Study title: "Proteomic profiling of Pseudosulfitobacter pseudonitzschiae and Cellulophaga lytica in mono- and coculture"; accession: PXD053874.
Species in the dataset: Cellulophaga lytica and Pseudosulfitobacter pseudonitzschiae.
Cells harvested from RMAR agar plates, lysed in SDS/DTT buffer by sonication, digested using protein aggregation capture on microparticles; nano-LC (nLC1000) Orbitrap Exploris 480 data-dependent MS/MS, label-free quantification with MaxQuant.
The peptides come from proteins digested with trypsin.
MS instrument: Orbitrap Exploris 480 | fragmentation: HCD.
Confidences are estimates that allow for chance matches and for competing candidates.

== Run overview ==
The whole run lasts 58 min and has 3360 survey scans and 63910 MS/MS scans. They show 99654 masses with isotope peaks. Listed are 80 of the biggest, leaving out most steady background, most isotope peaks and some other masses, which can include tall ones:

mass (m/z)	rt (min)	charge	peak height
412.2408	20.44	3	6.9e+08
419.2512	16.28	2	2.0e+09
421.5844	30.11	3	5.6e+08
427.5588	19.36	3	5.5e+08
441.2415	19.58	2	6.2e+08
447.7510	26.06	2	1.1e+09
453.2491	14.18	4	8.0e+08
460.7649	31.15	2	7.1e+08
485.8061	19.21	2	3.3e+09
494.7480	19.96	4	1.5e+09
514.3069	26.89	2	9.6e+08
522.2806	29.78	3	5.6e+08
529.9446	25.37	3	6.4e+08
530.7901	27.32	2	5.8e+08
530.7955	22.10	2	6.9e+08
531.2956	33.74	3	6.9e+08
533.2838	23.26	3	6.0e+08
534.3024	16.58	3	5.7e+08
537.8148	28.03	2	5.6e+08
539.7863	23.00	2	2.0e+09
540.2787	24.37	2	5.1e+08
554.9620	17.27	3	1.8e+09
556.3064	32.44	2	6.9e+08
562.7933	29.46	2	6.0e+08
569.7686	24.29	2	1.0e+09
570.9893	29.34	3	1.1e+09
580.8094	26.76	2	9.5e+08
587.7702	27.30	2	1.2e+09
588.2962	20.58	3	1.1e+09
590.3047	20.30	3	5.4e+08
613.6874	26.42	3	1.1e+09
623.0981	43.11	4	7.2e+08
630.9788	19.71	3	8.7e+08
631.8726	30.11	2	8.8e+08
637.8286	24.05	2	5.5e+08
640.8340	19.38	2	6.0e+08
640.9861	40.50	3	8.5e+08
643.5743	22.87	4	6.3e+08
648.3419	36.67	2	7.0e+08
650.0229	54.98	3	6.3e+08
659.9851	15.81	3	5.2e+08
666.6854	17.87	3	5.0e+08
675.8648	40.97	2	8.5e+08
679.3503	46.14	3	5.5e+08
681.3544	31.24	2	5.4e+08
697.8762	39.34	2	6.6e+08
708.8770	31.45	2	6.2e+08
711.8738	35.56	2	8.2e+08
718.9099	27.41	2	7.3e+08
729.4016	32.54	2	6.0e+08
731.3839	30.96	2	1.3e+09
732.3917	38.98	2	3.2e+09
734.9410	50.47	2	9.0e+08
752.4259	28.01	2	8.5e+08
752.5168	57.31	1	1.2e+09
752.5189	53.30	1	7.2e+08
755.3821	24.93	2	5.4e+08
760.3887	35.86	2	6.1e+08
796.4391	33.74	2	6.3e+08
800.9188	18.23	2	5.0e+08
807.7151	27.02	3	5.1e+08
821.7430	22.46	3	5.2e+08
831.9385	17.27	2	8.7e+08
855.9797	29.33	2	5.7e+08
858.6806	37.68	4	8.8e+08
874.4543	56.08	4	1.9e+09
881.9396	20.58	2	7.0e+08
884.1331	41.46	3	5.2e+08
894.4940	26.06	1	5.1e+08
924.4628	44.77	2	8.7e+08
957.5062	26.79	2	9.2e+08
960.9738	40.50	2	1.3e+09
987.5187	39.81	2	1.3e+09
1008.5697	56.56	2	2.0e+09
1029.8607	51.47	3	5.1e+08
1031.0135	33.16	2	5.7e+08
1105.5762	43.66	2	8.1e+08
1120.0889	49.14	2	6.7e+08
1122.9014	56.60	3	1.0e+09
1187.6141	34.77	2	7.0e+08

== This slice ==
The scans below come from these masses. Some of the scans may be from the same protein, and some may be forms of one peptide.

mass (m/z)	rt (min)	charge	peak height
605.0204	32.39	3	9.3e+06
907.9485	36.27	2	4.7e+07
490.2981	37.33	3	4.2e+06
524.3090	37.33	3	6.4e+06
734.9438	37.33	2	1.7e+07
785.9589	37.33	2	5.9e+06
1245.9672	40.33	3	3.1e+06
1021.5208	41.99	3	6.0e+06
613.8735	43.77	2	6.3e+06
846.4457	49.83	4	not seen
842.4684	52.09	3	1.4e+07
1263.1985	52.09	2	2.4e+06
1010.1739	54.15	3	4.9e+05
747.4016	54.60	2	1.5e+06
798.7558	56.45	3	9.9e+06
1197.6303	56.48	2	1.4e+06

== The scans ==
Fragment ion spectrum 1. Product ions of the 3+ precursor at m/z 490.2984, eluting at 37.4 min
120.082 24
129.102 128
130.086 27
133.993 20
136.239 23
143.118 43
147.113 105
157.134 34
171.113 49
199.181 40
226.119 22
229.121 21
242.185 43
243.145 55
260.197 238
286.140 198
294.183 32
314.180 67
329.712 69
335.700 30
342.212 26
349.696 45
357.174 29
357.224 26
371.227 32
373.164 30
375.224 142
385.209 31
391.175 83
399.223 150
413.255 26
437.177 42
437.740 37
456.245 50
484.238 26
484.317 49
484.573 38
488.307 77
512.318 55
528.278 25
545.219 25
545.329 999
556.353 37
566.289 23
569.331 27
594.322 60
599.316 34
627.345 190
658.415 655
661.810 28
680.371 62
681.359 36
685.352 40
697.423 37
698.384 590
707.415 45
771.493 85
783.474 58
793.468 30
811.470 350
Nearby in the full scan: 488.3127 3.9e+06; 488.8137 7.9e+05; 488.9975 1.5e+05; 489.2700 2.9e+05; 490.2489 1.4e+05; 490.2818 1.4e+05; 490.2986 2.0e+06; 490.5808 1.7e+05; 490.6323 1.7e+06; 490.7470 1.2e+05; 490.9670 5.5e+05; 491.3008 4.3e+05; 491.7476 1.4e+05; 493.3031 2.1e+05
Suggested sequence: NKVGLDALIGIDLK, 99%
From: Putative outer membrane protein (Celly_1932, F0RD54)
Annotated peaks:
* 129.102 = y1-H2O
* 130.086 = y1-NH3
* 143.118 = int(GL-CO)
* 147.113 = y1
* 171.113 = int(GL)
* 226.119 = b2-NH3
* 229.121 = int(LD)
* 242.185 = y2-H2O
* 243.145 = b2
* 260.197 = y2
* 286.140 = int(GLD)
* 314.180 = b6++
* 329.712 = y6++
* 342.212 = b3
* 349.696 = b7++
* 357.174 = int(GLDA)
* 375.224 = y3
* 385.209 = int(VGLD)
* 399.223 = int(IGID)
* 413.255 = y8-NH3++
* 488.307 = y4
* 512.318 = b5
* 545.329 = y5
* 627.345 = b6
* 658.415 = y6
* 680.371 = b7-H2O
* 681.359 = b7-NH3
* 698.384 = b7
* 771.493 = y7
* 783.474 = a8
* 793.468 = b8-H2O
* 811.470 = b8

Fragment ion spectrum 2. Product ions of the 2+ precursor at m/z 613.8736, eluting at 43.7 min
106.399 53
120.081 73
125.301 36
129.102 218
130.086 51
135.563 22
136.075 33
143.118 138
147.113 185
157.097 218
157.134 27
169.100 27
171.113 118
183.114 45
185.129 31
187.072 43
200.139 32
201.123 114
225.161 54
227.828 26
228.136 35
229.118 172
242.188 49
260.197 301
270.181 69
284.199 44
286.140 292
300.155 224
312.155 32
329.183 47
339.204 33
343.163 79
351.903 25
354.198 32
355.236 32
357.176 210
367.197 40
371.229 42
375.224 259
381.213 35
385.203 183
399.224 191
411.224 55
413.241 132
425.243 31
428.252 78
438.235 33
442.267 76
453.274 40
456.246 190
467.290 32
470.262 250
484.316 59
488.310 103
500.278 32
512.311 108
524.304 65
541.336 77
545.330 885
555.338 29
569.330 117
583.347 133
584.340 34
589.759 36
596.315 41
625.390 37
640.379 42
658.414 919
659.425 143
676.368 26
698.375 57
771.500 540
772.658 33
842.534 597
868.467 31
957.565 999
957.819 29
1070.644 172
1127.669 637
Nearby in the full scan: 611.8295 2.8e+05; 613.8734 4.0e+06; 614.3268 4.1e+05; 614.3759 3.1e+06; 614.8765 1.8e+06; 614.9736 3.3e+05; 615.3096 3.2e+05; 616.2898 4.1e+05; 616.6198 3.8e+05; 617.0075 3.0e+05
Against scan 1, the neutral mass is about 242.14 Da lighter. Shared peaks include scan 1's y1, y2, y3, y4, y5, y6 and y7. Moved by the same mass: that scan's b5 to 270.181 (b3 here), b7 to 456.246 (b5 here), b8 to 569.330 (b6 here).
Suggested sequence: VGLDALIGIDLK, 99%
From: Putative outer membrane protein (Celly_1932, F0RD54)
Annotated peaks:
* 129.102 = a2
* 130.086 = y1-NH3
* 143.118 = int(GL-CO)
* 147.113 = y1
* 157.097 = b2
* 157.134 = int(AL-CO)
* 171.113 = int(GL)
* 185.129 = int(AL)
* 187.072 = int(DA)
* 201.123 = int(LD-CO)
* 229.118 = int(LD)
* 242.188 = a3
* 260.197 = y2
* 270.181 = b3
* 284.199 = int(LIG)
* 286.140 = int(GLD)
* 300.155 = int(LDA)
* 355.236 = int(ALIG)
* 357.176 = int(GLDA)
* 367.197 = b4-H2O
* 375.224 = y3
* 399.224 = int(IGID)
* 413.241 = int(LDAL)
* 428.252 = a5
* 438.235 = b5-H2O
* 456.246 = b5
* 488.310 = y4
* 541.336 = a6
* 545.330 = y5
* 555.338 = y11-H2O++
* 569.330 = b6
* 658.414 = y6
* 771.500 = y7
* 842.534 = y8
* 957.565 = y9
* 1070.644 = y10
* 1127.669 = y11

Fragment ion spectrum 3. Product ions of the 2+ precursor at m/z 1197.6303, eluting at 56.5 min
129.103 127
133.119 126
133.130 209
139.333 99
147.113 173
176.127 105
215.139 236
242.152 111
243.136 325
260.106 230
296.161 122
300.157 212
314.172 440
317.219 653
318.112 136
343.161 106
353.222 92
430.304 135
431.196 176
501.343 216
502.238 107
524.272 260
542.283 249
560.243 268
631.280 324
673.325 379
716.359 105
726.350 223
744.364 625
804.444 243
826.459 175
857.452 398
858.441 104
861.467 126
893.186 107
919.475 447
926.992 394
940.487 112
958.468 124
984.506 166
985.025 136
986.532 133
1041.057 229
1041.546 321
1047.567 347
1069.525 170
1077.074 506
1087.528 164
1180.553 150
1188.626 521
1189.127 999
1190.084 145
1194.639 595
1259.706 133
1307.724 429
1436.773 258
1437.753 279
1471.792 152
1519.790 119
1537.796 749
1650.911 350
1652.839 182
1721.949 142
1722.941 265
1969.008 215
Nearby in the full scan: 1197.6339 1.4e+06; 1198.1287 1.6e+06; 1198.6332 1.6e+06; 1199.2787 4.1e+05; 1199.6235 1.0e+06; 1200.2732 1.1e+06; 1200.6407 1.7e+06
Suggested sequence: EIALDMAITELFKDSSEAIGIK, 99%
From: Putative outer membrane protein (Celly_1932, F0RD54)
Annotated peaks:
* 129.103 = y1-H2O
* 147.113 = y1
* 215.139 = a2
* 242.152 = int(AIG)
* 243.136 = b2
* 296.161 = b3-H2O
* 300.157 = int(ALD)
* 314.172 = b3
* 317.219 = y3
* 318.112 = int(DMA)
* 430.304 = y4
* 431.196 = int(ALDM)
* 501.343 = y5
* 524.272 = b5-H2O
* 542.283 = b5
* 673.325 = b6
* 726.350 = b7-H2O
* 744.364 = b7
* 804.444 = y8
* 857.452 = b8
* 861.467 = y16++
* 919.475 = y9
* 926.992 = y17++
* 940.487 = b9-H2O
* 984.506 = y18++
* 1041.057 = y19++
* 1047.567 = y10
* 1069.525 = b10-H2O
* 1087.528 = b10
* 1188.626 = precursor-H2O++
* 1189.127 = precursor-NH3++
* 1194.639 = y11
* 1307.724 = y12
* 1436.773 = y13
* 1519.790 = y14-H2O
* 1537.796 = y14
* 1650.911 = y15
* 1721.949 = y16
* 1722.941 = y16 isotope

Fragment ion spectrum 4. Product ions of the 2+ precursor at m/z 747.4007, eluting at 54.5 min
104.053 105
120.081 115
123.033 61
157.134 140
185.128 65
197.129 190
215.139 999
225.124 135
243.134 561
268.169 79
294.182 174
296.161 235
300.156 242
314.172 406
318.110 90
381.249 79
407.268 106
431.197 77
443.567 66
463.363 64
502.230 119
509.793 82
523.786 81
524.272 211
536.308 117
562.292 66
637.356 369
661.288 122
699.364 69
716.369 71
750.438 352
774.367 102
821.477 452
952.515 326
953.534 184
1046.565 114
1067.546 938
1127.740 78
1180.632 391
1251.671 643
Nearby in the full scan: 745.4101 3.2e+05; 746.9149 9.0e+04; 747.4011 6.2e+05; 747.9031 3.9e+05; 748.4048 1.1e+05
Relative to scan 3, the neutral mass is about 900.46 Da lighter. Recurring here: scan 3's b2 and b3. Shifted by that mass: scan 3's y11 to 294.182 (y2 here), y12 to 407.268 (y3 here), y13 to 536.308 (y4 here), y15 to 750.438 (y6 here), y16 to 821.477 (y7 here).
Suggested sequence: EIALDMAITELFK, 99%
From: Putative outer membrane protein (Celly_1932, F0RD54)
Annotated peaks:
* 104.053 = imm(M)
* 120.081 = imm(F)
* 157.134 = int(IA-CO)
* 185.128 = int(IA)
* 215.139 = a2
* 225.124 = b2-H2O
* 243.134 = b2
* 294.182 = y2
* 296.161 = b3-H2O
* 300.156 = int(ALD)
* 314.172 = b3
* 318.110 = int(DMA)
* 407.268 = y3
* 431.197 = int(ALDM)
* 524.272 = b5-H2O
* 536.308 = y4
* 637.356 = y5
* 750.438 = y6
* 821.477 = y7
* 952.515 = y8
* 1067.546 = y9
* 1180.632 = y10
* 1251.671 = y11

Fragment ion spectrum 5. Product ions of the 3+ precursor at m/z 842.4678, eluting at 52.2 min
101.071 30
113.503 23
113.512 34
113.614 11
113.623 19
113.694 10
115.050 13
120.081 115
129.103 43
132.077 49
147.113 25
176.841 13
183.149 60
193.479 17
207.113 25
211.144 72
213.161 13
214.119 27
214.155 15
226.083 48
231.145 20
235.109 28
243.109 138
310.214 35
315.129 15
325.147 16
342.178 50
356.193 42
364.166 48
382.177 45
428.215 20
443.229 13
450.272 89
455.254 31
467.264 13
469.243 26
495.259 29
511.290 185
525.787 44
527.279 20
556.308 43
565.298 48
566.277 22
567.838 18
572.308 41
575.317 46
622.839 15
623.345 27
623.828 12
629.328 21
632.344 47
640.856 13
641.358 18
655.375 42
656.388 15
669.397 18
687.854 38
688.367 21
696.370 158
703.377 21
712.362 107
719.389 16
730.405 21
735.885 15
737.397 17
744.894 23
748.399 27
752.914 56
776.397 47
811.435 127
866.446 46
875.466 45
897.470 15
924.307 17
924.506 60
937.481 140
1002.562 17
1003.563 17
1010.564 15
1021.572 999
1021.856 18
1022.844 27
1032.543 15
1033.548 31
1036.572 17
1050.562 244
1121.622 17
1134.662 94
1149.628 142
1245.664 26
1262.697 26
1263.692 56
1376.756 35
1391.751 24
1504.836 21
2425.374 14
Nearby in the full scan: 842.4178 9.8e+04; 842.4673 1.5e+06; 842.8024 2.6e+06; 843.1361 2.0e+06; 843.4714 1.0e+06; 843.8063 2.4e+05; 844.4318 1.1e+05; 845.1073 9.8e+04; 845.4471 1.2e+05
Suggested sequence: FSFLKNEALVNQLPLVFDGFVK, 99%
From: Putative outer membrane protein (Celly_1932, F0RD54)
Annotated peaks:
* 101.071 = imm(Q)
* 120.081 = imm(F)
* 129.103 = y1-H2O
* 147.113 = y1
* 183.149 = int(LP-CO)
* 207.113 = a2
* 211.144 = int(LP)
* 213.161 = int(LV)
* 214.119 = int(VN)
* 235.109 = b2
* 243.109 = int(NQ)
* 310.214 = int(PLV)
* 315.129 = int(NEA)
* 342.178 = int(VNQ)
* 356.193 = int(NQL)
* 364.166 = b3-H2O
* 382.177 = b3
* 428.215 = int(NEAL)
* 450.272 = y4
* 467.264 = a4
* 469.243 = b8++
* 495.259 = b4
* 511.290 = y9++
* 525.787 = b9++
* 565.298 = y5
* 567.838 = y10++
* 572.308 = int(PLVFD)
* 575.317 = b10++
* 623.345 = b5
* 623.828 = b11-NH3++
* 629.328 = int(PLVFDG)
* 632.344 = b11++
* 687.854 = b12-NH3++
* 696.370 = b12++
* 712.362 = y6
* 719.389 = b6-H2O
* 737.397 = b6
* 752.914 = b13++
* 811.435 = y7
* 866.446 = b7
* 924.506 = y8
* 937.481 = b8
* 1003.563 = y9-H2O
* 1021.572 = y9
* 1032.543 = b9-H2O
* 1033.548 = b9-NH3
* 1050.562 = b9
* 1134.662 = y10
* 1149.628 = b10
* 1245.664 = b11-H2O
* 1262.697 = y11
* 1263.692 = b11
* 1376.756 = y12
* 1391.751 = b12
* 1504.836 = b13

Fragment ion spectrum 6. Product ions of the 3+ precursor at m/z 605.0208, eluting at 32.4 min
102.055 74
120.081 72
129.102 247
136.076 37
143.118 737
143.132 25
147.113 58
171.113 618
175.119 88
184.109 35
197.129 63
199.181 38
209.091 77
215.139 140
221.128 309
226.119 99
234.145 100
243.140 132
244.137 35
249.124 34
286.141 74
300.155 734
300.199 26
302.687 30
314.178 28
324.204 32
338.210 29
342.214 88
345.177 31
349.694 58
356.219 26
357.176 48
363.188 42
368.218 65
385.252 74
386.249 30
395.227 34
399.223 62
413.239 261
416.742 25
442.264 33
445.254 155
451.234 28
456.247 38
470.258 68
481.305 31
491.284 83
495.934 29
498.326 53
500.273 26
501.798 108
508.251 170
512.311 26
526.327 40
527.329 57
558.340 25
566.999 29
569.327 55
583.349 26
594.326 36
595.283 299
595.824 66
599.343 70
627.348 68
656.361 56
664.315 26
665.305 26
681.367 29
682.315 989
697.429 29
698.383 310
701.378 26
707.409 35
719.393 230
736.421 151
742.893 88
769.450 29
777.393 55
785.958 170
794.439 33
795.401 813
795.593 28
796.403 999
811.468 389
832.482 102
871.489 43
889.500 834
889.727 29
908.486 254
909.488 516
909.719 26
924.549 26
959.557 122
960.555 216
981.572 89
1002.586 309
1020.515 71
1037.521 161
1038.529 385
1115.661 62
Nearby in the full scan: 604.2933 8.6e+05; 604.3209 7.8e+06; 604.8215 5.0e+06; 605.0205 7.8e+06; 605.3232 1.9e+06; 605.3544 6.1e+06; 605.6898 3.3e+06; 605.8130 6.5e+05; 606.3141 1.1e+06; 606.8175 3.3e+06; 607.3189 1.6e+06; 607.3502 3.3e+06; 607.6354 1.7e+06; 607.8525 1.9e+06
Relative to scan 1, the neutral mass is about 344.17 Da heavier. Shared peaks include that scan's b3, b6, b6++, b7, b7++, b8 and y1. Shifted by that mass, divided by the ion's charge: that scan's y3 to 719.393 (y6 here), y4 to 832.482 (y7 here), y5 to 889.500 (y8 here), y6 to 1002.586 (y9 here), y6++ to 501.798 (y9++ here).
Suggested sequence: NKVGLDALIGIDLKESK, 99%
From: Putative outer membrane protein (Celly_1932, F0RD54)
Annotated peaks:
* 102.055 = imm(E)
* 129.102 = y1-H2O
* 147.113 = y1
* 226.119 = b2-NH3
* 234.145 = y2
* 286.141 = int(GLD)
* 302.687 = y5++
* 314.178 = b6++
* 324.204 = b3-H2O
* 342.214 = b3
* 345.177 = y3-H2O
* 349.694 = b7++
* 357.176 = int(GLDA)
* 363.188 = y3
* 399.223 = int(IGID)
* 416.742 = y7++
* 445.254 = y8++
* 491.284 = y4
* 501.798 = y9++
* 558.340 = y10++
* 599.343 = precursor-NH3+++
* 627.348 = b6
* 698.383 = b7
* 701.378 = y6-H2O
* 719.393 = y6
* 736.421 = y14++
* 785.958 = y15++
* 794.439 = b8-NH3
* 811.468 = b8
* 832.482 = y7
* 871.489 = y8-H2O
* 889.500 = y8
* 924.549 = b9
* 981.572 = b10
* 1002.586 = y9
* 1115.661 = y10
Apparently also in the isolation window: GIEILSSGFER, 2+, precursor 604.32. Ions: b2 171.113, y1 175.119, b3 300.155, b4 413.239, y3 451.234, y4 508.251, b5 526.327, y5 595.283, y6 682.315, y7 795.401, y8 908.486, y9 1037.521

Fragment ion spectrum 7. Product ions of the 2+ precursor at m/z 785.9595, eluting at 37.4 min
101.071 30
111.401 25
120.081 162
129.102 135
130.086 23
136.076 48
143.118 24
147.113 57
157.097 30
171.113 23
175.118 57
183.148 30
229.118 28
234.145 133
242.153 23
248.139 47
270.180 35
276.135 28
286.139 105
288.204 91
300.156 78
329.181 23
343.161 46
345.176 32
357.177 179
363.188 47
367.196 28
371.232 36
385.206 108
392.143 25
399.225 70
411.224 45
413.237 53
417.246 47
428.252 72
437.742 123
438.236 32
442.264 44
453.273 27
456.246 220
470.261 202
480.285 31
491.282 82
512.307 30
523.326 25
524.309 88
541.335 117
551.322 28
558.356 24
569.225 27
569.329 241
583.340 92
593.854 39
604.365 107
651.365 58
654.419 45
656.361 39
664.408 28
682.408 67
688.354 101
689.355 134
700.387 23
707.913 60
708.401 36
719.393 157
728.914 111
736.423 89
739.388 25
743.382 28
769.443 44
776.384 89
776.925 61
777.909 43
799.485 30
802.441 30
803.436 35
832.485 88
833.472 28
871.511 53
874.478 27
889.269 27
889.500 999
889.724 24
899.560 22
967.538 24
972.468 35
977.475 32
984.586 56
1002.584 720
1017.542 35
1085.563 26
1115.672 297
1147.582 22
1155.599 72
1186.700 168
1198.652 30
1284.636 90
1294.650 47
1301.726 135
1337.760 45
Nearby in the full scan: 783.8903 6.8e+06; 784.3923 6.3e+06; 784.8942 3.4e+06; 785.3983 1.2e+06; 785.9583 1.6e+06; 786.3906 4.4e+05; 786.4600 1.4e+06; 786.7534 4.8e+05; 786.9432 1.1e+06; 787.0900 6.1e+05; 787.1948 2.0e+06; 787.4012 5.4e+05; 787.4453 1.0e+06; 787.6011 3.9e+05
Compared with scan 6, the neutral mass is about 242.14 Da lighter. Shared peaks include scan 6's y3, y4, y6, y7, y8, y9, y10 and y14++. Moved by the same mass: scan 6's b6 to 385.206 (b4 here), b7 to 456.246 (b5 here), b8 to 569.329 (b6 here), b9 to 682.408 (b7 here).
Suggested sequence: VGLDALIGIDLKESK, 99%
From: Putative outer membrane protein (Celly_1932, F0RD54)
Annotated peaks:
* 129.102 = a2
* 130.086 = y1-NH3
* 143.118 = int(GL-CO)
* 147.113 = y1
* 157.097 = b2
* 171.113 = int(GL)
* 229.118 = int(LD)
* 234.145 = y2
* 270.180 = b3
* 286.139 = int(GLD)
* 300.156 = int(LDA)
* 345.176 = y3-H2O
* 357.177 = int(GLDA)
* 363.188 = y3
* 367.196 = b4-H2O
* 371.232 = int(LKE)
* 385.206 = b4
* 399.225 = int(IGID)
* 413.237 = int(LDAL)
* 428.252 = a5
* 438.236 = b5-H2O
* 456.246 = b5
* 491.282 = y4
* 541.335 = a6
* 551.322 = b6-H2O
* 569.329 = b6
* 593.854 = y11++
* 604.365 = y5
* 651.365 = y12++
* 654.419 = a7
* 664.408 = b7-H2O
* 682.408 = b7
* 707.913 = y13++
* 719.393 = y6
* 736.423 = y14++
* 832.485 = y7
* 889.500 = y8
* 967.538 = b10
* 984.586 = y9-H2O
* 1002.584 = y9
* 1115.672 = y10
* 1186.700 = y11
* 1301.726 = y12
* 1337.760 = b13

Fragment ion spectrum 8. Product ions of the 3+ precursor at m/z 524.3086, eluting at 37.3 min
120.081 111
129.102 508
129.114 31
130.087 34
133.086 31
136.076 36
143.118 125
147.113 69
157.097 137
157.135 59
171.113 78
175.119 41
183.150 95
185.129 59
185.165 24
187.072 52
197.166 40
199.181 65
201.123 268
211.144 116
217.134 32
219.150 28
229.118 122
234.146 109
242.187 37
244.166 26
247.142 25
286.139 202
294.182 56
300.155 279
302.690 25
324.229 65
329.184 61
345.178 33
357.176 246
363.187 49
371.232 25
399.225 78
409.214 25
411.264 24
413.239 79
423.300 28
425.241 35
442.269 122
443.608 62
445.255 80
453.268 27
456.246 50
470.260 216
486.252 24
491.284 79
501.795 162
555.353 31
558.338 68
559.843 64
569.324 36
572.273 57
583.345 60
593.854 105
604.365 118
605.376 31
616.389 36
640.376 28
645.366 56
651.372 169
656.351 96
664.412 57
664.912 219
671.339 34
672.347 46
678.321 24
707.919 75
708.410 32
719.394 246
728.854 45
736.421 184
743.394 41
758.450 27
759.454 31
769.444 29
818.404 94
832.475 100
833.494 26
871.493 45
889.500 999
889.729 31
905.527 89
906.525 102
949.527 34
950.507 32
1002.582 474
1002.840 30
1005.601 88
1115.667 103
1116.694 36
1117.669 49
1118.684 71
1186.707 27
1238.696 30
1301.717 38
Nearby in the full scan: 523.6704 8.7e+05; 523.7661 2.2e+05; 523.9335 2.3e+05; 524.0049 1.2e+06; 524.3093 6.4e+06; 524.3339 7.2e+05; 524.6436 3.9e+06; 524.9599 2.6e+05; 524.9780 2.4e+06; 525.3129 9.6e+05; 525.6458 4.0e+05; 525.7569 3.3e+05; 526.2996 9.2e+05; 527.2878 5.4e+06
Same neutral mass as scan 7, in a different charge state and at about the same time. Recurring here: scan 7's y9, y10, y11, y11++, y12, y12++, y13++ and y14++.
Suggested sequence: VGLDALIGIDLKESK, 99%
From: Putative outer membrane protein (Celly_1932, F0RD54)
Annotated peaks:
* 129.102 = a2
* 130.087 = y1-NH3
* 143.118 = int(GL-CO)
* 147.113 = y1
* 157.097 = b2
* 157.135 = int(AL-CO)
* 171.113 = int(GL)
* 185.129 = int(AL)
* 187.072 = int(DA)
* 201.123 = int(LD-CO)
* 229.118 = int(LD)
* 234.146 = y2
* 242.187 = a3
* 286.139 = int(GLD)
* 300.155 = int(LDA)
* 302.690 = y5++
* 345.178 = y3-H2O
* 357.176 = int(GLDA)
* 363.187 = y3
* 371.232 = int(LKE)
* 399.225 = int(IGID)
* 413.239 = int(LDAL)
* 445.255 = y8++
* 456.246 = b5
* 486.252 = int(DLKE)
* 491.284 = y4
* 501.795 = y9++
* 558.338 = y10++
* 569.324 = b6
* 593.854 = y11++
* 604.365 = y5
* 651.372 = y12++
* 664.412 = b7-H2O
* 707.919 = y13++
* 719.394 = y6
* 736.421 = y14++
* 832.475 = y7
* 871.493 = y8-H2O
* 889.500 = y8
* 949.527 = b10-H2O
* 1002.582 = y9
* 1115.667 = y10
* 1186.707 = y11
* 1301.717 = y12

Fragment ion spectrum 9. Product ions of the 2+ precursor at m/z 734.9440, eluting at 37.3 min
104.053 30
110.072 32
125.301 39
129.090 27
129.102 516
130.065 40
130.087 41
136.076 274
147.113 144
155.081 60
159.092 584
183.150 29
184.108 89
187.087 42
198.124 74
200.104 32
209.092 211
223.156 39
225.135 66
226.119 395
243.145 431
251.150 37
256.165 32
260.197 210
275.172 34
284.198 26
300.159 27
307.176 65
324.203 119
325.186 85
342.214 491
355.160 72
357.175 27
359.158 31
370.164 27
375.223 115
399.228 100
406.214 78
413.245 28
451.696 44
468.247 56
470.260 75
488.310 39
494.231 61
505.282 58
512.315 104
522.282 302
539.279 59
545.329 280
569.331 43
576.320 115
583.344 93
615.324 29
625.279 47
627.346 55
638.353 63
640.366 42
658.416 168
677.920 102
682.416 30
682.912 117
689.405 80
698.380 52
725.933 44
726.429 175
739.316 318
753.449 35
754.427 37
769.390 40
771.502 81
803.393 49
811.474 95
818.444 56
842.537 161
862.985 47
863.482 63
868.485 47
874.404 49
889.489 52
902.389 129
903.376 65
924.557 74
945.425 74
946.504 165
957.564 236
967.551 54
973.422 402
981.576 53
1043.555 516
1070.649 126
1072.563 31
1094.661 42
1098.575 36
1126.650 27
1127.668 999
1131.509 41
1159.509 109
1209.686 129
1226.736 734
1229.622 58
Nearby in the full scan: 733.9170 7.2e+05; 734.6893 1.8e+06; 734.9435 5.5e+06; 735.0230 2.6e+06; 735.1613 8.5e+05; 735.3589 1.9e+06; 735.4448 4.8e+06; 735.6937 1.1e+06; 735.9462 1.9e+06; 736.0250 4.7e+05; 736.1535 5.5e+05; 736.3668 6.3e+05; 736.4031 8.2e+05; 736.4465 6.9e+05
The same neutral mass as scan 1, at another charge and at about the same time. Recurring here: scan 1's b8, y1, y2, y3, y4, y5, y6 and y7.
Suggested sequence: NKVGLDALIGIDLK, 99%
From: Putative outer membrane protein (Celly_1932, F0RD54)
Annotated peaks:
* 129.102 = y1-H2O
* 130.087 = y1-NH3
* 147.113 = y1
* 225.135 = b2-H2O
* 226.119 = b2-NH3
* 243.145 = b2
* 260.197 = y2
* 284.198 = int(LIG)
* 324.203 = b3-H2O
* 325.186 = b3-NH3
* 342.214 = b3
* 357.175 = int(GLDA)
* 375.223 = y3
* 488.310 = y4
* 512.315 = b5
* 545.329 = y5
* 627.346 = b6
* 658.416 = y6
* 677.920 = y13++
* 698.380 = b7
* 725.933 = precursor-H2O++
* 726.429 = precursor-NH3++
* 771.502 = y7
* 811.474 = b8
* 842.537 = y8
* 924.557 = b9
* 957.564 = y9
* 981.576 = b10
* 1070.649 = y10
* 1094.661 = b11
* 1127.668 = y11
* 1209.686 = b12
* 1226.736 = y12
Apparently also in the isolation window: HIGADMNYAWPGAEIAVMGAK, 3+, precursor 734.69. Ions: b2 251.150, y3 275.172, y4 406.214, y5 505.282, y6 576.320, b6 625.279, y7 689.405, b7 739.316, y8 818.444, b8 902.389, y10 946.504, b9 973.422, y11 1043.555

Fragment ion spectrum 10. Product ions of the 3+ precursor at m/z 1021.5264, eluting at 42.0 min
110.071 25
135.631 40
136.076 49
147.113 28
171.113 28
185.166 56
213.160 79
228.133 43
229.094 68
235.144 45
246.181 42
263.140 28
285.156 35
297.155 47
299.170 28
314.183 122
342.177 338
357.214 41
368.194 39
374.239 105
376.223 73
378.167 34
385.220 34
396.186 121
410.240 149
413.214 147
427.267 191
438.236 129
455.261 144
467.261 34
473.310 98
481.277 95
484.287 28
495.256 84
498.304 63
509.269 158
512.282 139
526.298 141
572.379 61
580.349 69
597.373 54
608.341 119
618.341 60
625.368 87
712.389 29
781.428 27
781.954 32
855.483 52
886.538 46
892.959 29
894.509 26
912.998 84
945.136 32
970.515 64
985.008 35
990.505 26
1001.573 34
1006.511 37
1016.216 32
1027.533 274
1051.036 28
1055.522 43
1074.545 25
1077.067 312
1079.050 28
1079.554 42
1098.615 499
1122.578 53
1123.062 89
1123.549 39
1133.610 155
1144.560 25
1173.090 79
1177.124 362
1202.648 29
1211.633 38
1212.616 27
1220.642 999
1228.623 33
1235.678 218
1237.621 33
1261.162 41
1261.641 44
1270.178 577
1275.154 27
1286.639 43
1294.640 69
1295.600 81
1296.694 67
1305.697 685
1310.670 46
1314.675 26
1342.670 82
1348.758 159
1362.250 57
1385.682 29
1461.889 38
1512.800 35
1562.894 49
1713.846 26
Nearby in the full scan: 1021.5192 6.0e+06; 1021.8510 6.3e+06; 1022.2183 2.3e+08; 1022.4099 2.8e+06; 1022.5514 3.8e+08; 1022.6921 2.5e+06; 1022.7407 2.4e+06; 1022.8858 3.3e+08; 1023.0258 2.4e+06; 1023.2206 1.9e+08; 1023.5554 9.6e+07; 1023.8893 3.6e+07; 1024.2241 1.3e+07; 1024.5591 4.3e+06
Suggested sequence: IVYVDQTSGMALALTDLQHSGTGDLSLEK, 75%
From: Putative outer membrane protein (Celly_1932, F0RD54), if the peptide is right
Annotated peaks:
* 110.071 = imm(H)
* 136.076 = imm(Y)
* 147.113 = y1
* 185.166 = a2
* 213.160 = b2
* 376.223 = b3
* 892.959 = y17++
* 985.008 = y19++
* 1006.511 = y10
* 1079.050 = y21++
* 1079.554 = y21++ isotope
* 1122.578 = y22++
* 1173.090 = y23++
* 1228.623 = y24-NH3++
* 1237.621 = b24++
* 1294.640 = y25++
* 1385.682 = b27-NH3++
* 1713.846 = y16
Apparently also in the isolation window: IGGNIAVSSLVNDDFTILHPDNTVVVQVK, 3+, precursor 1022.21. Ions: b2 171.113, b3 228.133, y2 246.181, b4 342.177, y3 374.239, b5 455.261, y4 473.310, b6 526.298, y5 572.379, b7 625.368, y8 886.538, y9 1001.573, y10 1098.615, y11 1235.678, y12 1348.758, y14 1562.894

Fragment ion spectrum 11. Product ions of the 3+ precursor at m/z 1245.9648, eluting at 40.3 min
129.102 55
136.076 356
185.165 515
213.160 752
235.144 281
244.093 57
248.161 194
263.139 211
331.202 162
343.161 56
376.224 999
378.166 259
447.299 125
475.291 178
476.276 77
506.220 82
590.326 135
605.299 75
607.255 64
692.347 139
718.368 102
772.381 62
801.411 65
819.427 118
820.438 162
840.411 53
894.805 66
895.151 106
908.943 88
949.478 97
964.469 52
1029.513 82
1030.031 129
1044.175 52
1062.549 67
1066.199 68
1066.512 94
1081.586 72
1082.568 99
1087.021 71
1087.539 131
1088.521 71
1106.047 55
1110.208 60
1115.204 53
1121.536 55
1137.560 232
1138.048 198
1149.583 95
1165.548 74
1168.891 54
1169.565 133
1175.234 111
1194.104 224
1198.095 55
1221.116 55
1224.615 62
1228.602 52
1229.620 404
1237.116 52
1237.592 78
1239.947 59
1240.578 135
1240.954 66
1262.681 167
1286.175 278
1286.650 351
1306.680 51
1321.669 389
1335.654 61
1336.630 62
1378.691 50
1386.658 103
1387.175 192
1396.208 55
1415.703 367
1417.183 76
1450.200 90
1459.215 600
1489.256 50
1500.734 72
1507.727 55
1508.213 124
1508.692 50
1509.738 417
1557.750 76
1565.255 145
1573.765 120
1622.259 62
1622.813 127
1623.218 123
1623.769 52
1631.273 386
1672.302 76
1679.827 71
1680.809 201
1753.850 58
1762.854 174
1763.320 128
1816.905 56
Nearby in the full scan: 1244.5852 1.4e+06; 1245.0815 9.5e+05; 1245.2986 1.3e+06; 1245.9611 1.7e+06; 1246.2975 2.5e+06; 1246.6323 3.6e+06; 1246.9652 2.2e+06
Suggested sequence: IVYVDQTSGMALALTDLQHSGTGDLSLEKSELDTK, 99%
From: Putative outer membrane protein (Celly_1932, F0RD54)
Annotated peaks:
* 129.102 = y1-H2O
* 136.076 = imm(Y)
* 185.165 = a2
* 213.160 = b2
* 235.144 = int(VY-CO)
* 244.093 = int(DQ)
* 248.161 = y2
* 263.139 = int(VY)
* 343.161 = int(VDQ)
* 376.224 = b3
* 378.166 = int(YVD)
* 475.291 = b4
* 476.276 = y4
* 506.220 = int(YVDQ)
* 590.326 = b5
* 692.347 = y6
* 718.368 = b6
* 801.411 = b7-H2O
* 819.427 = b7
* 820.438 = y7
* 840.411 = y16++
* 908.943 = y17++
* 949.478 = y8
* 964.469 = y18-NH3++
* 1029.513 = y19++
* 1062.549 = y9
* 1087.021 = y20++
* 1137.560 = y21++
* 1149.583 = y10
* 1165.548 = b11
* 1175.234 = y33+++
* 1194.104 = y22++
* 1221.116 = y23-NH3++
* 1228.602 = b24-H2O++
* 1229.620 = y23++
* 1237.592 = b24++
* 1239.947 = precursor-H2O+++
* 1262.681 = y11
* 1286.175 = y24++
* 1321.669 = y25++
* 1378.691 = y26-NH3++
* 1387.175 = y26++
* 1415.703 = y27++
* 1450.200 = b28-NH3++
* 1459.215 = y28++
* 1500.734 = y29-H2O++
* 1509.738 = y29++
* 1557.750 = b30-NH3++
* 1565.255 = y30-NH3++
* 1573.765 = y30++
* 1622.259 = b31-NH3++
* 1631.273 = y31++
* 1672.302 = y32-NH3++
* 1679.827 = y16
* 1680.809 = y32++
* 1753.850 = y33-NH3++
* 1816.905 = y17

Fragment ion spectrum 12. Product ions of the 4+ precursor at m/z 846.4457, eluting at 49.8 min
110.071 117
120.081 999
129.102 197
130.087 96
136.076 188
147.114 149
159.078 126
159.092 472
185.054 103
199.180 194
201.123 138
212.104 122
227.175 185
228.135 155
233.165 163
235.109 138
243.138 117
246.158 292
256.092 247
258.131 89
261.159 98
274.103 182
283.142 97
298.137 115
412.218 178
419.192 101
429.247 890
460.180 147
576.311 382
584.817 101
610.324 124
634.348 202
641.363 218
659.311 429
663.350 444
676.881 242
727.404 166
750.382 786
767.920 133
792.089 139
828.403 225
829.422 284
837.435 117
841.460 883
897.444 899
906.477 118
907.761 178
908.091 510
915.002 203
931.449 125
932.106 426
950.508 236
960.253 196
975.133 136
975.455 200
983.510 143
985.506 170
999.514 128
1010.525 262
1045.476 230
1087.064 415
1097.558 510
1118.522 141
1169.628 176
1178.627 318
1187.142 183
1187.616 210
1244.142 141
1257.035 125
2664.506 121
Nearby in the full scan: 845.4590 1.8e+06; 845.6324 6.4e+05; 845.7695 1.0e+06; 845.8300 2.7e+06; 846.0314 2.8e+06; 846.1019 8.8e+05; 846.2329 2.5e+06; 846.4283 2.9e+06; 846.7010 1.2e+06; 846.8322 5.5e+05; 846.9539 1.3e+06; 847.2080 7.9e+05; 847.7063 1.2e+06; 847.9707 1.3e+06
Suggested sequence: IIKDKVNNNIEATLDFASADLSLFSSFPNAK, 99%
From: Putative outer membrane protein (Celly_1932, F0RD54)
Annotated peaks:
* 120.081 = imm(F)
* 129.102 = y1-H2O
* 130.087 = y1-NH3
* 147.114 = y1
* 159.078 = int(AS)
* 199.180 = a2
* 201.123 = y2-NH3
* 212.104 = int(PN)
* 227.175 = b2
* 228.135 = int(NI)
* 233.165 = int(LF-CO)
* 235.109 = int(FS)
* 256.092 = int(SAD-H2O)
* 261.159 = int(LF)
* 274.103 = int(SAD)
* 283.142 = int(PNA)
* 412.218 = y4-NH3
* 419.192 = int(SSFP)
* 429.247 = y4
* 576.311 = y5
* 610.324 = b16+++
* 641.363 = b11++
* 663.350 = y6
* 676.881 = b12++
* 727.404 = b13++
* 750.382 = y7
* 841.460 = b15++
* 897.444 = y8
* 906.477 = b16-NH3++
* 915.002 = b16++
* 950.508 = b17++
* 985.506 = b27+++
* 1010.525 = y9
* 1087.064 = b20++
* 1097.558 = y10
* 1178.627 = b22-NH3++

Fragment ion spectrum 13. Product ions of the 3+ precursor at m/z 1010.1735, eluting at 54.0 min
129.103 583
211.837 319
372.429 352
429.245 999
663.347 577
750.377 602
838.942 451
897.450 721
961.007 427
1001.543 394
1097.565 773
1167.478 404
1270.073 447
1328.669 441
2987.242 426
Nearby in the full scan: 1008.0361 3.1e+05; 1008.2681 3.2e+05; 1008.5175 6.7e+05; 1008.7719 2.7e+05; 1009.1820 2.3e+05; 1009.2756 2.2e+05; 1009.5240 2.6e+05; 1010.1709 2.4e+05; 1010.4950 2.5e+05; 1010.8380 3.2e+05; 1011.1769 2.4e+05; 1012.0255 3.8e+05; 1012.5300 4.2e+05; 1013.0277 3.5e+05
Compared with scan 12, the neutral mass is about 354.26 Da lighter. The peaks in common include that scan's y4, y6, y7, y8 and y10.
Suggested sequence: DKVNNNIEATLDFASADLSLFSSFPNAK, 60%
From: Putative outer membrane protein (Celly_1932, F0RD54), if the peptide is right
Annotated peaks:
* 129.103 = y1-H2O
* 429.245 = y4
* 663.347 = y6
* 750.377 = y7
* 897.450 = y8
* 1097.565 = y10

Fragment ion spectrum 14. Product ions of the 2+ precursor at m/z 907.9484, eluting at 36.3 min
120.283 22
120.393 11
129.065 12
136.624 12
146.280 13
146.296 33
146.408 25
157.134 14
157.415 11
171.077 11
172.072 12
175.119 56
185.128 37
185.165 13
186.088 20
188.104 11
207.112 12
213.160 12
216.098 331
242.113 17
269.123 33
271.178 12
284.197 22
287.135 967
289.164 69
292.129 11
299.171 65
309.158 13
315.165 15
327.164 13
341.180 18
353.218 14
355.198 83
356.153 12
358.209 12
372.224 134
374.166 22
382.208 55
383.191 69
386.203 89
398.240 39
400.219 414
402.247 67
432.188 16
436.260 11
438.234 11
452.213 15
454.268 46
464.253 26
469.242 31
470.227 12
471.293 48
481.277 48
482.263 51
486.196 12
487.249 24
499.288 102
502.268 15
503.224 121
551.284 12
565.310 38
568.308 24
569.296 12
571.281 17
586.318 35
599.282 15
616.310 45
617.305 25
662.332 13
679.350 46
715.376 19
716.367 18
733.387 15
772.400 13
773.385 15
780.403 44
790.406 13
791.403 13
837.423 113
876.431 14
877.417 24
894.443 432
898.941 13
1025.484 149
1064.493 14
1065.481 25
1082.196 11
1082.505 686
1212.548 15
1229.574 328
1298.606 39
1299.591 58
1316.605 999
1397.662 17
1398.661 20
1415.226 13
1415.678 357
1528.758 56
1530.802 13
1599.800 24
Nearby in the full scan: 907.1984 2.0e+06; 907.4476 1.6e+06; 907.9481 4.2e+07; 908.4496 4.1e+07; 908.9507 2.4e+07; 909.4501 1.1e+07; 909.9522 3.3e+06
Suggested sequence: TNALVSFGMGGTNYLNR, 99%
From: Putative outer membrane protein (Celly_1932, F0RD54)
Annotated peaks:
* 157.134 = int(AL-CO)
* 175.119 = y1
* 185.128 = int(AL)
* 185.165 = int(LV-CO)
* 186.088 = int(NA)
* 188.104 = a2
* 213.160 = int(LV)
* 216.098 = b2
* 269.123 = b3-H2O
* 284.197 = int(ALV)
* 287.135 = b3
* 289.164 = y2
* 292.129 = int(SFG)
* 299.171 = int(NAL)
* 372.224 = a4
* 382.208 = b4-H2O
* 383.191 = b4-NH3
* 398.240 = int(NALV)
* 400.219 = b4
* 402.247 = y3
* 471.293 = a5
* 481.277 = b5-H2O
* 482.263 = b5-NH3
* 499.288 = b5
* 565.310 = y4
* 568.308 = b6-H2O
* 569.296 = b6-NH3
* 586.318 = b6
* 662.332 = y5-NH3
* 679.350 = y5
* 715.376 = b7-H2O
* 716.367 = b7-NH3
* 733.387 = b7
* 772.400 = b8-H2O
* 773.385 = b8-NH3
* 780.403 = y6
* 790.406 = b8
* 791.403 = y15-H2O++
* 837.423 = y7
* 876.431 = y8-H2O
* 877.417 = y8-NH3
* 894.443 = y8
* 898.941 = precursor-H2O++
* 1025.484 = y9
* 1064.493 = y10-H2O
* 1065.481 = y10-NH3
* 1082.505 = y10
* 1212.548 = y11-NH3
* 1229.574 = y11
* 1298.606 = y12-H2O
* 1316.605 = y12
* 1397.662 = y13-H2O
* 1398.661 = y13-H2O isotope
* 1415.678 = y13
* 1528.758 = y14
* 1599.800 = y15

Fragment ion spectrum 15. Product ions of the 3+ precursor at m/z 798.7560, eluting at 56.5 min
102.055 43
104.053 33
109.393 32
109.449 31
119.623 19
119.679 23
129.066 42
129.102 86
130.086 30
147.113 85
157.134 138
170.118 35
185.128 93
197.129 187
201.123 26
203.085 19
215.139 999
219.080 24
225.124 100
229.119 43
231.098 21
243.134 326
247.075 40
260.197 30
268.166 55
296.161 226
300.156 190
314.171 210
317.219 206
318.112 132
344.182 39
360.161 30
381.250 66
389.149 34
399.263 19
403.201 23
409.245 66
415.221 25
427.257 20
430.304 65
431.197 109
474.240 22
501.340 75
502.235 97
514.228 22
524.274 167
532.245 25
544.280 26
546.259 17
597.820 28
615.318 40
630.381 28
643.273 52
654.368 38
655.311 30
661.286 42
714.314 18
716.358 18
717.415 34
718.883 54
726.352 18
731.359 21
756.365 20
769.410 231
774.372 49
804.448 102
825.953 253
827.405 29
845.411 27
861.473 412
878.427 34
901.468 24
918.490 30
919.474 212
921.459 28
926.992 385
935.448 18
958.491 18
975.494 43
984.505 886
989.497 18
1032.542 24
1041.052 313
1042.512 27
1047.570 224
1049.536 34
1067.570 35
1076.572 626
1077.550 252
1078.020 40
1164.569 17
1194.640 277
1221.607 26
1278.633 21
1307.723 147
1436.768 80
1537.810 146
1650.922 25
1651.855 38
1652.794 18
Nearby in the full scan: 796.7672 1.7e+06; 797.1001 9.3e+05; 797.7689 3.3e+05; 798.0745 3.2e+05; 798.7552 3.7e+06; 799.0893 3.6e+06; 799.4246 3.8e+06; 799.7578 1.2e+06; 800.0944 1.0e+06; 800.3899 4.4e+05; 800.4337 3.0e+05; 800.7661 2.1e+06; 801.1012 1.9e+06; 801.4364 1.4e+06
Same neutral mass as scan 3, in a different charge state and at about the same time. Shared peaks include scan 3's y11, y12, y13, y14, y16++, y17++, y18++ and y19++.
Suggested sequence: EIALDMAITELFKDSSEAIGIK, 99%
From: Putative outer membrane protein (Celly_1932, F0RD54)
Annotated peaks:
* 102.055 = a1
* 104.053 = imm(M)
* 129.102 = y1-H2O
* 130.086 = y1-NH3
* 147.113 = y1
* 157.134 = int(IA-CO)
* 185.128 = int(IA)
* 201.123 = int(LD-CO)
* 203.085 = int(MA)
* 215.139 = a2
* 219.080 = int(DM-CO)
* 225.124 = b2-H2O
* 229.119 = int(LD)
* 231.098 = int(TE)
* 243.134 = b2
* 247.075 = int(DM)
* 260.197 = y2
* 296.161 = b3-H2O
* 300.156 = int(ALD)
* 314.171 = b3
* 317.219 = y3
* 318.112 = int(DMA)
* 344.182 = int(ITE)
* 360.161 = int(LDM)
* 399.263 = a4
* 409.245 = b4-H2O
* 415.221 = int(AITE)
* 427.257 = b4
* 430.304 = y4
* 431.197 = int(ALDM)
* 501.340 = y5
* 524.274 = b5-H2O
* 597.820 = y11++
* 630.381 = y6
* 654.368 = y12++
* 655.311 = b6-H2O
* 717.415 = y7
* 718.883 = y13++
* 726.352 = b7-H2O
* 769.410 = y14++
* 804.448 = y8
* 825.953 = y15++
* 861.473 = y16++
* 901.468 = y9-H2O
* 919.474 = y9
* 926.992 = y17++
* 958.491 = b9
* 975.494 = y18-H2O++
* 984.505 = y18++
* 1032.542 = y19-NH3++
* 1041.052 = y19++
* 1047.570 = y10
* 1067.570 = y20-H2O++
* 1076.572 = y20++
* 1194.640 = y11
* 1307.723 = y12
* 1436.768 = y13
* 1537.810 = y14

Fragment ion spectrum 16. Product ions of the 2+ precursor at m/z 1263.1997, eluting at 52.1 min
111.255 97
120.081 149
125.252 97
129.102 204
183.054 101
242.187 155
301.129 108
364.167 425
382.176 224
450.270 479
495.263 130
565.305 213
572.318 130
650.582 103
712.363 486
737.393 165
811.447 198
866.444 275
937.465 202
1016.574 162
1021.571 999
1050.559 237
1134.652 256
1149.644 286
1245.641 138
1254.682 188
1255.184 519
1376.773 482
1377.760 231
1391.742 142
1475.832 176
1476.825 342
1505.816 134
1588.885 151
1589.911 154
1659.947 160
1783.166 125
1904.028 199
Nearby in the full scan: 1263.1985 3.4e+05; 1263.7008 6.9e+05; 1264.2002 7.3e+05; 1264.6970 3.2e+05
The same neutral mass as scan 5, at another charge and at about the same time. Recurring here: that scan's b12, y4, y5, y6, y7, y9, y10 and y12.
Suggested sequence: FSFLKNEALVNQLPLVFDGFVK, 99%
From: Putative outer membrane protein (Celly_1932, F0RD54)
Annotated peaks:
* 120.081 = imm(F)
* 129.102 = y1-H2O
* 242.187 = int(LK)
* 364.167 = b3-H2O
* 382.176 = b3
* 450.270 = y4
* 495.263 = b4
* 565.305 = y5
* 712.363 = y6
* 737.393 = b6
* 811.447 = y7
* 866.444 = b7
* 937.465 = b8
* 1021.571 = y9
* 1050.559 = b9
* 1134.652 = y10
* 1149.644 = b10
* 1245.641 = b11-H2O
* 1254.682 = precursor-NH3++
* 1255.184 = precursor-NH3++ isotope
* 1376.773 = y12
* 1391.742 = b12
* 1475.832 = y13
* 1588.885 = y14
* 1659.947 = y15

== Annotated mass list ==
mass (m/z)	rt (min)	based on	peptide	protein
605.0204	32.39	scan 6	NKVGLDALIGIDLKESK	Putative outer membrane protein (F0RD54)
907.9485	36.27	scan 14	TNALVSFGMGGTNYLNR	Putative outer membrane protein (F0RD54)
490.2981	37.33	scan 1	NKVGLDALIGIDLK	Putative outer membrane protein (F0RD54)
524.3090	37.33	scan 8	VGLDALIGIDLKESK	Putative outer membrane protein (F0RD54)
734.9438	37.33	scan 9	NKVGLDALIGIDLK	Putative outer membrane protein (F0RD54)
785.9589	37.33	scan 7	VGLDALIGIDLKESK	Putative outer membrane protein (F0RD54)
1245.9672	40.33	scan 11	IVYVDQTSGMALALTDLQHSGTGDLSLEKSELDTK	Putative outer membrane protein (F0RD54)
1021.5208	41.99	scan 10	IVYVDQTSGMALALTDLQHSGTGDLSLEK (uncertain)	Putative outer membrane protein (F0RD54), if the peptide is right
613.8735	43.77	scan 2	VGLDALIGIDLK	Putative outer membrane protein (F0RD54)
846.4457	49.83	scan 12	IIKDKVNNNIEATLDFASADLSLFSSFPNAK	Putative outer membrane protein (F0RD54)
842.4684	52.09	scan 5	FSFLKNEALVNQLPLVFDGFVK	Putative outer membrane protein (F0RD54)
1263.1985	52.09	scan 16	FSFLKNEALVNQLPLVFDGFVK	Putative outer membrane protein (F0RD54)
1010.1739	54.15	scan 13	DKVNNNIEATLDFASADLSLFSSFPNAK (uncertain)	Putative outer membrane protein (F0RD54), if the peptide is right
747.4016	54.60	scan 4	EIALDMAITELFK	Putative outer membrane protein (F0RD54)
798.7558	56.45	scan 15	EIALDMAITELFKDSSEAIGIK	Putative outer membrane protein (F0RD54)
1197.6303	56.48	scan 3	EIALDMAITELFKDSSEAIGIK	Putative outer membrane protein (F0RD54)

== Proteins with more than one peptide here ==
- Scans 1, 2, 3, 4, 5, 6, 7, 8, 9, 11, 12, 14, 15 and 16: 10 peptides of Putative outer membrane protein (Celly_1932, F0RD54). These scans cover residues 34-64, 88-109 and 166-256 of its 912 residues. Scans 10 and 13 may belong here too.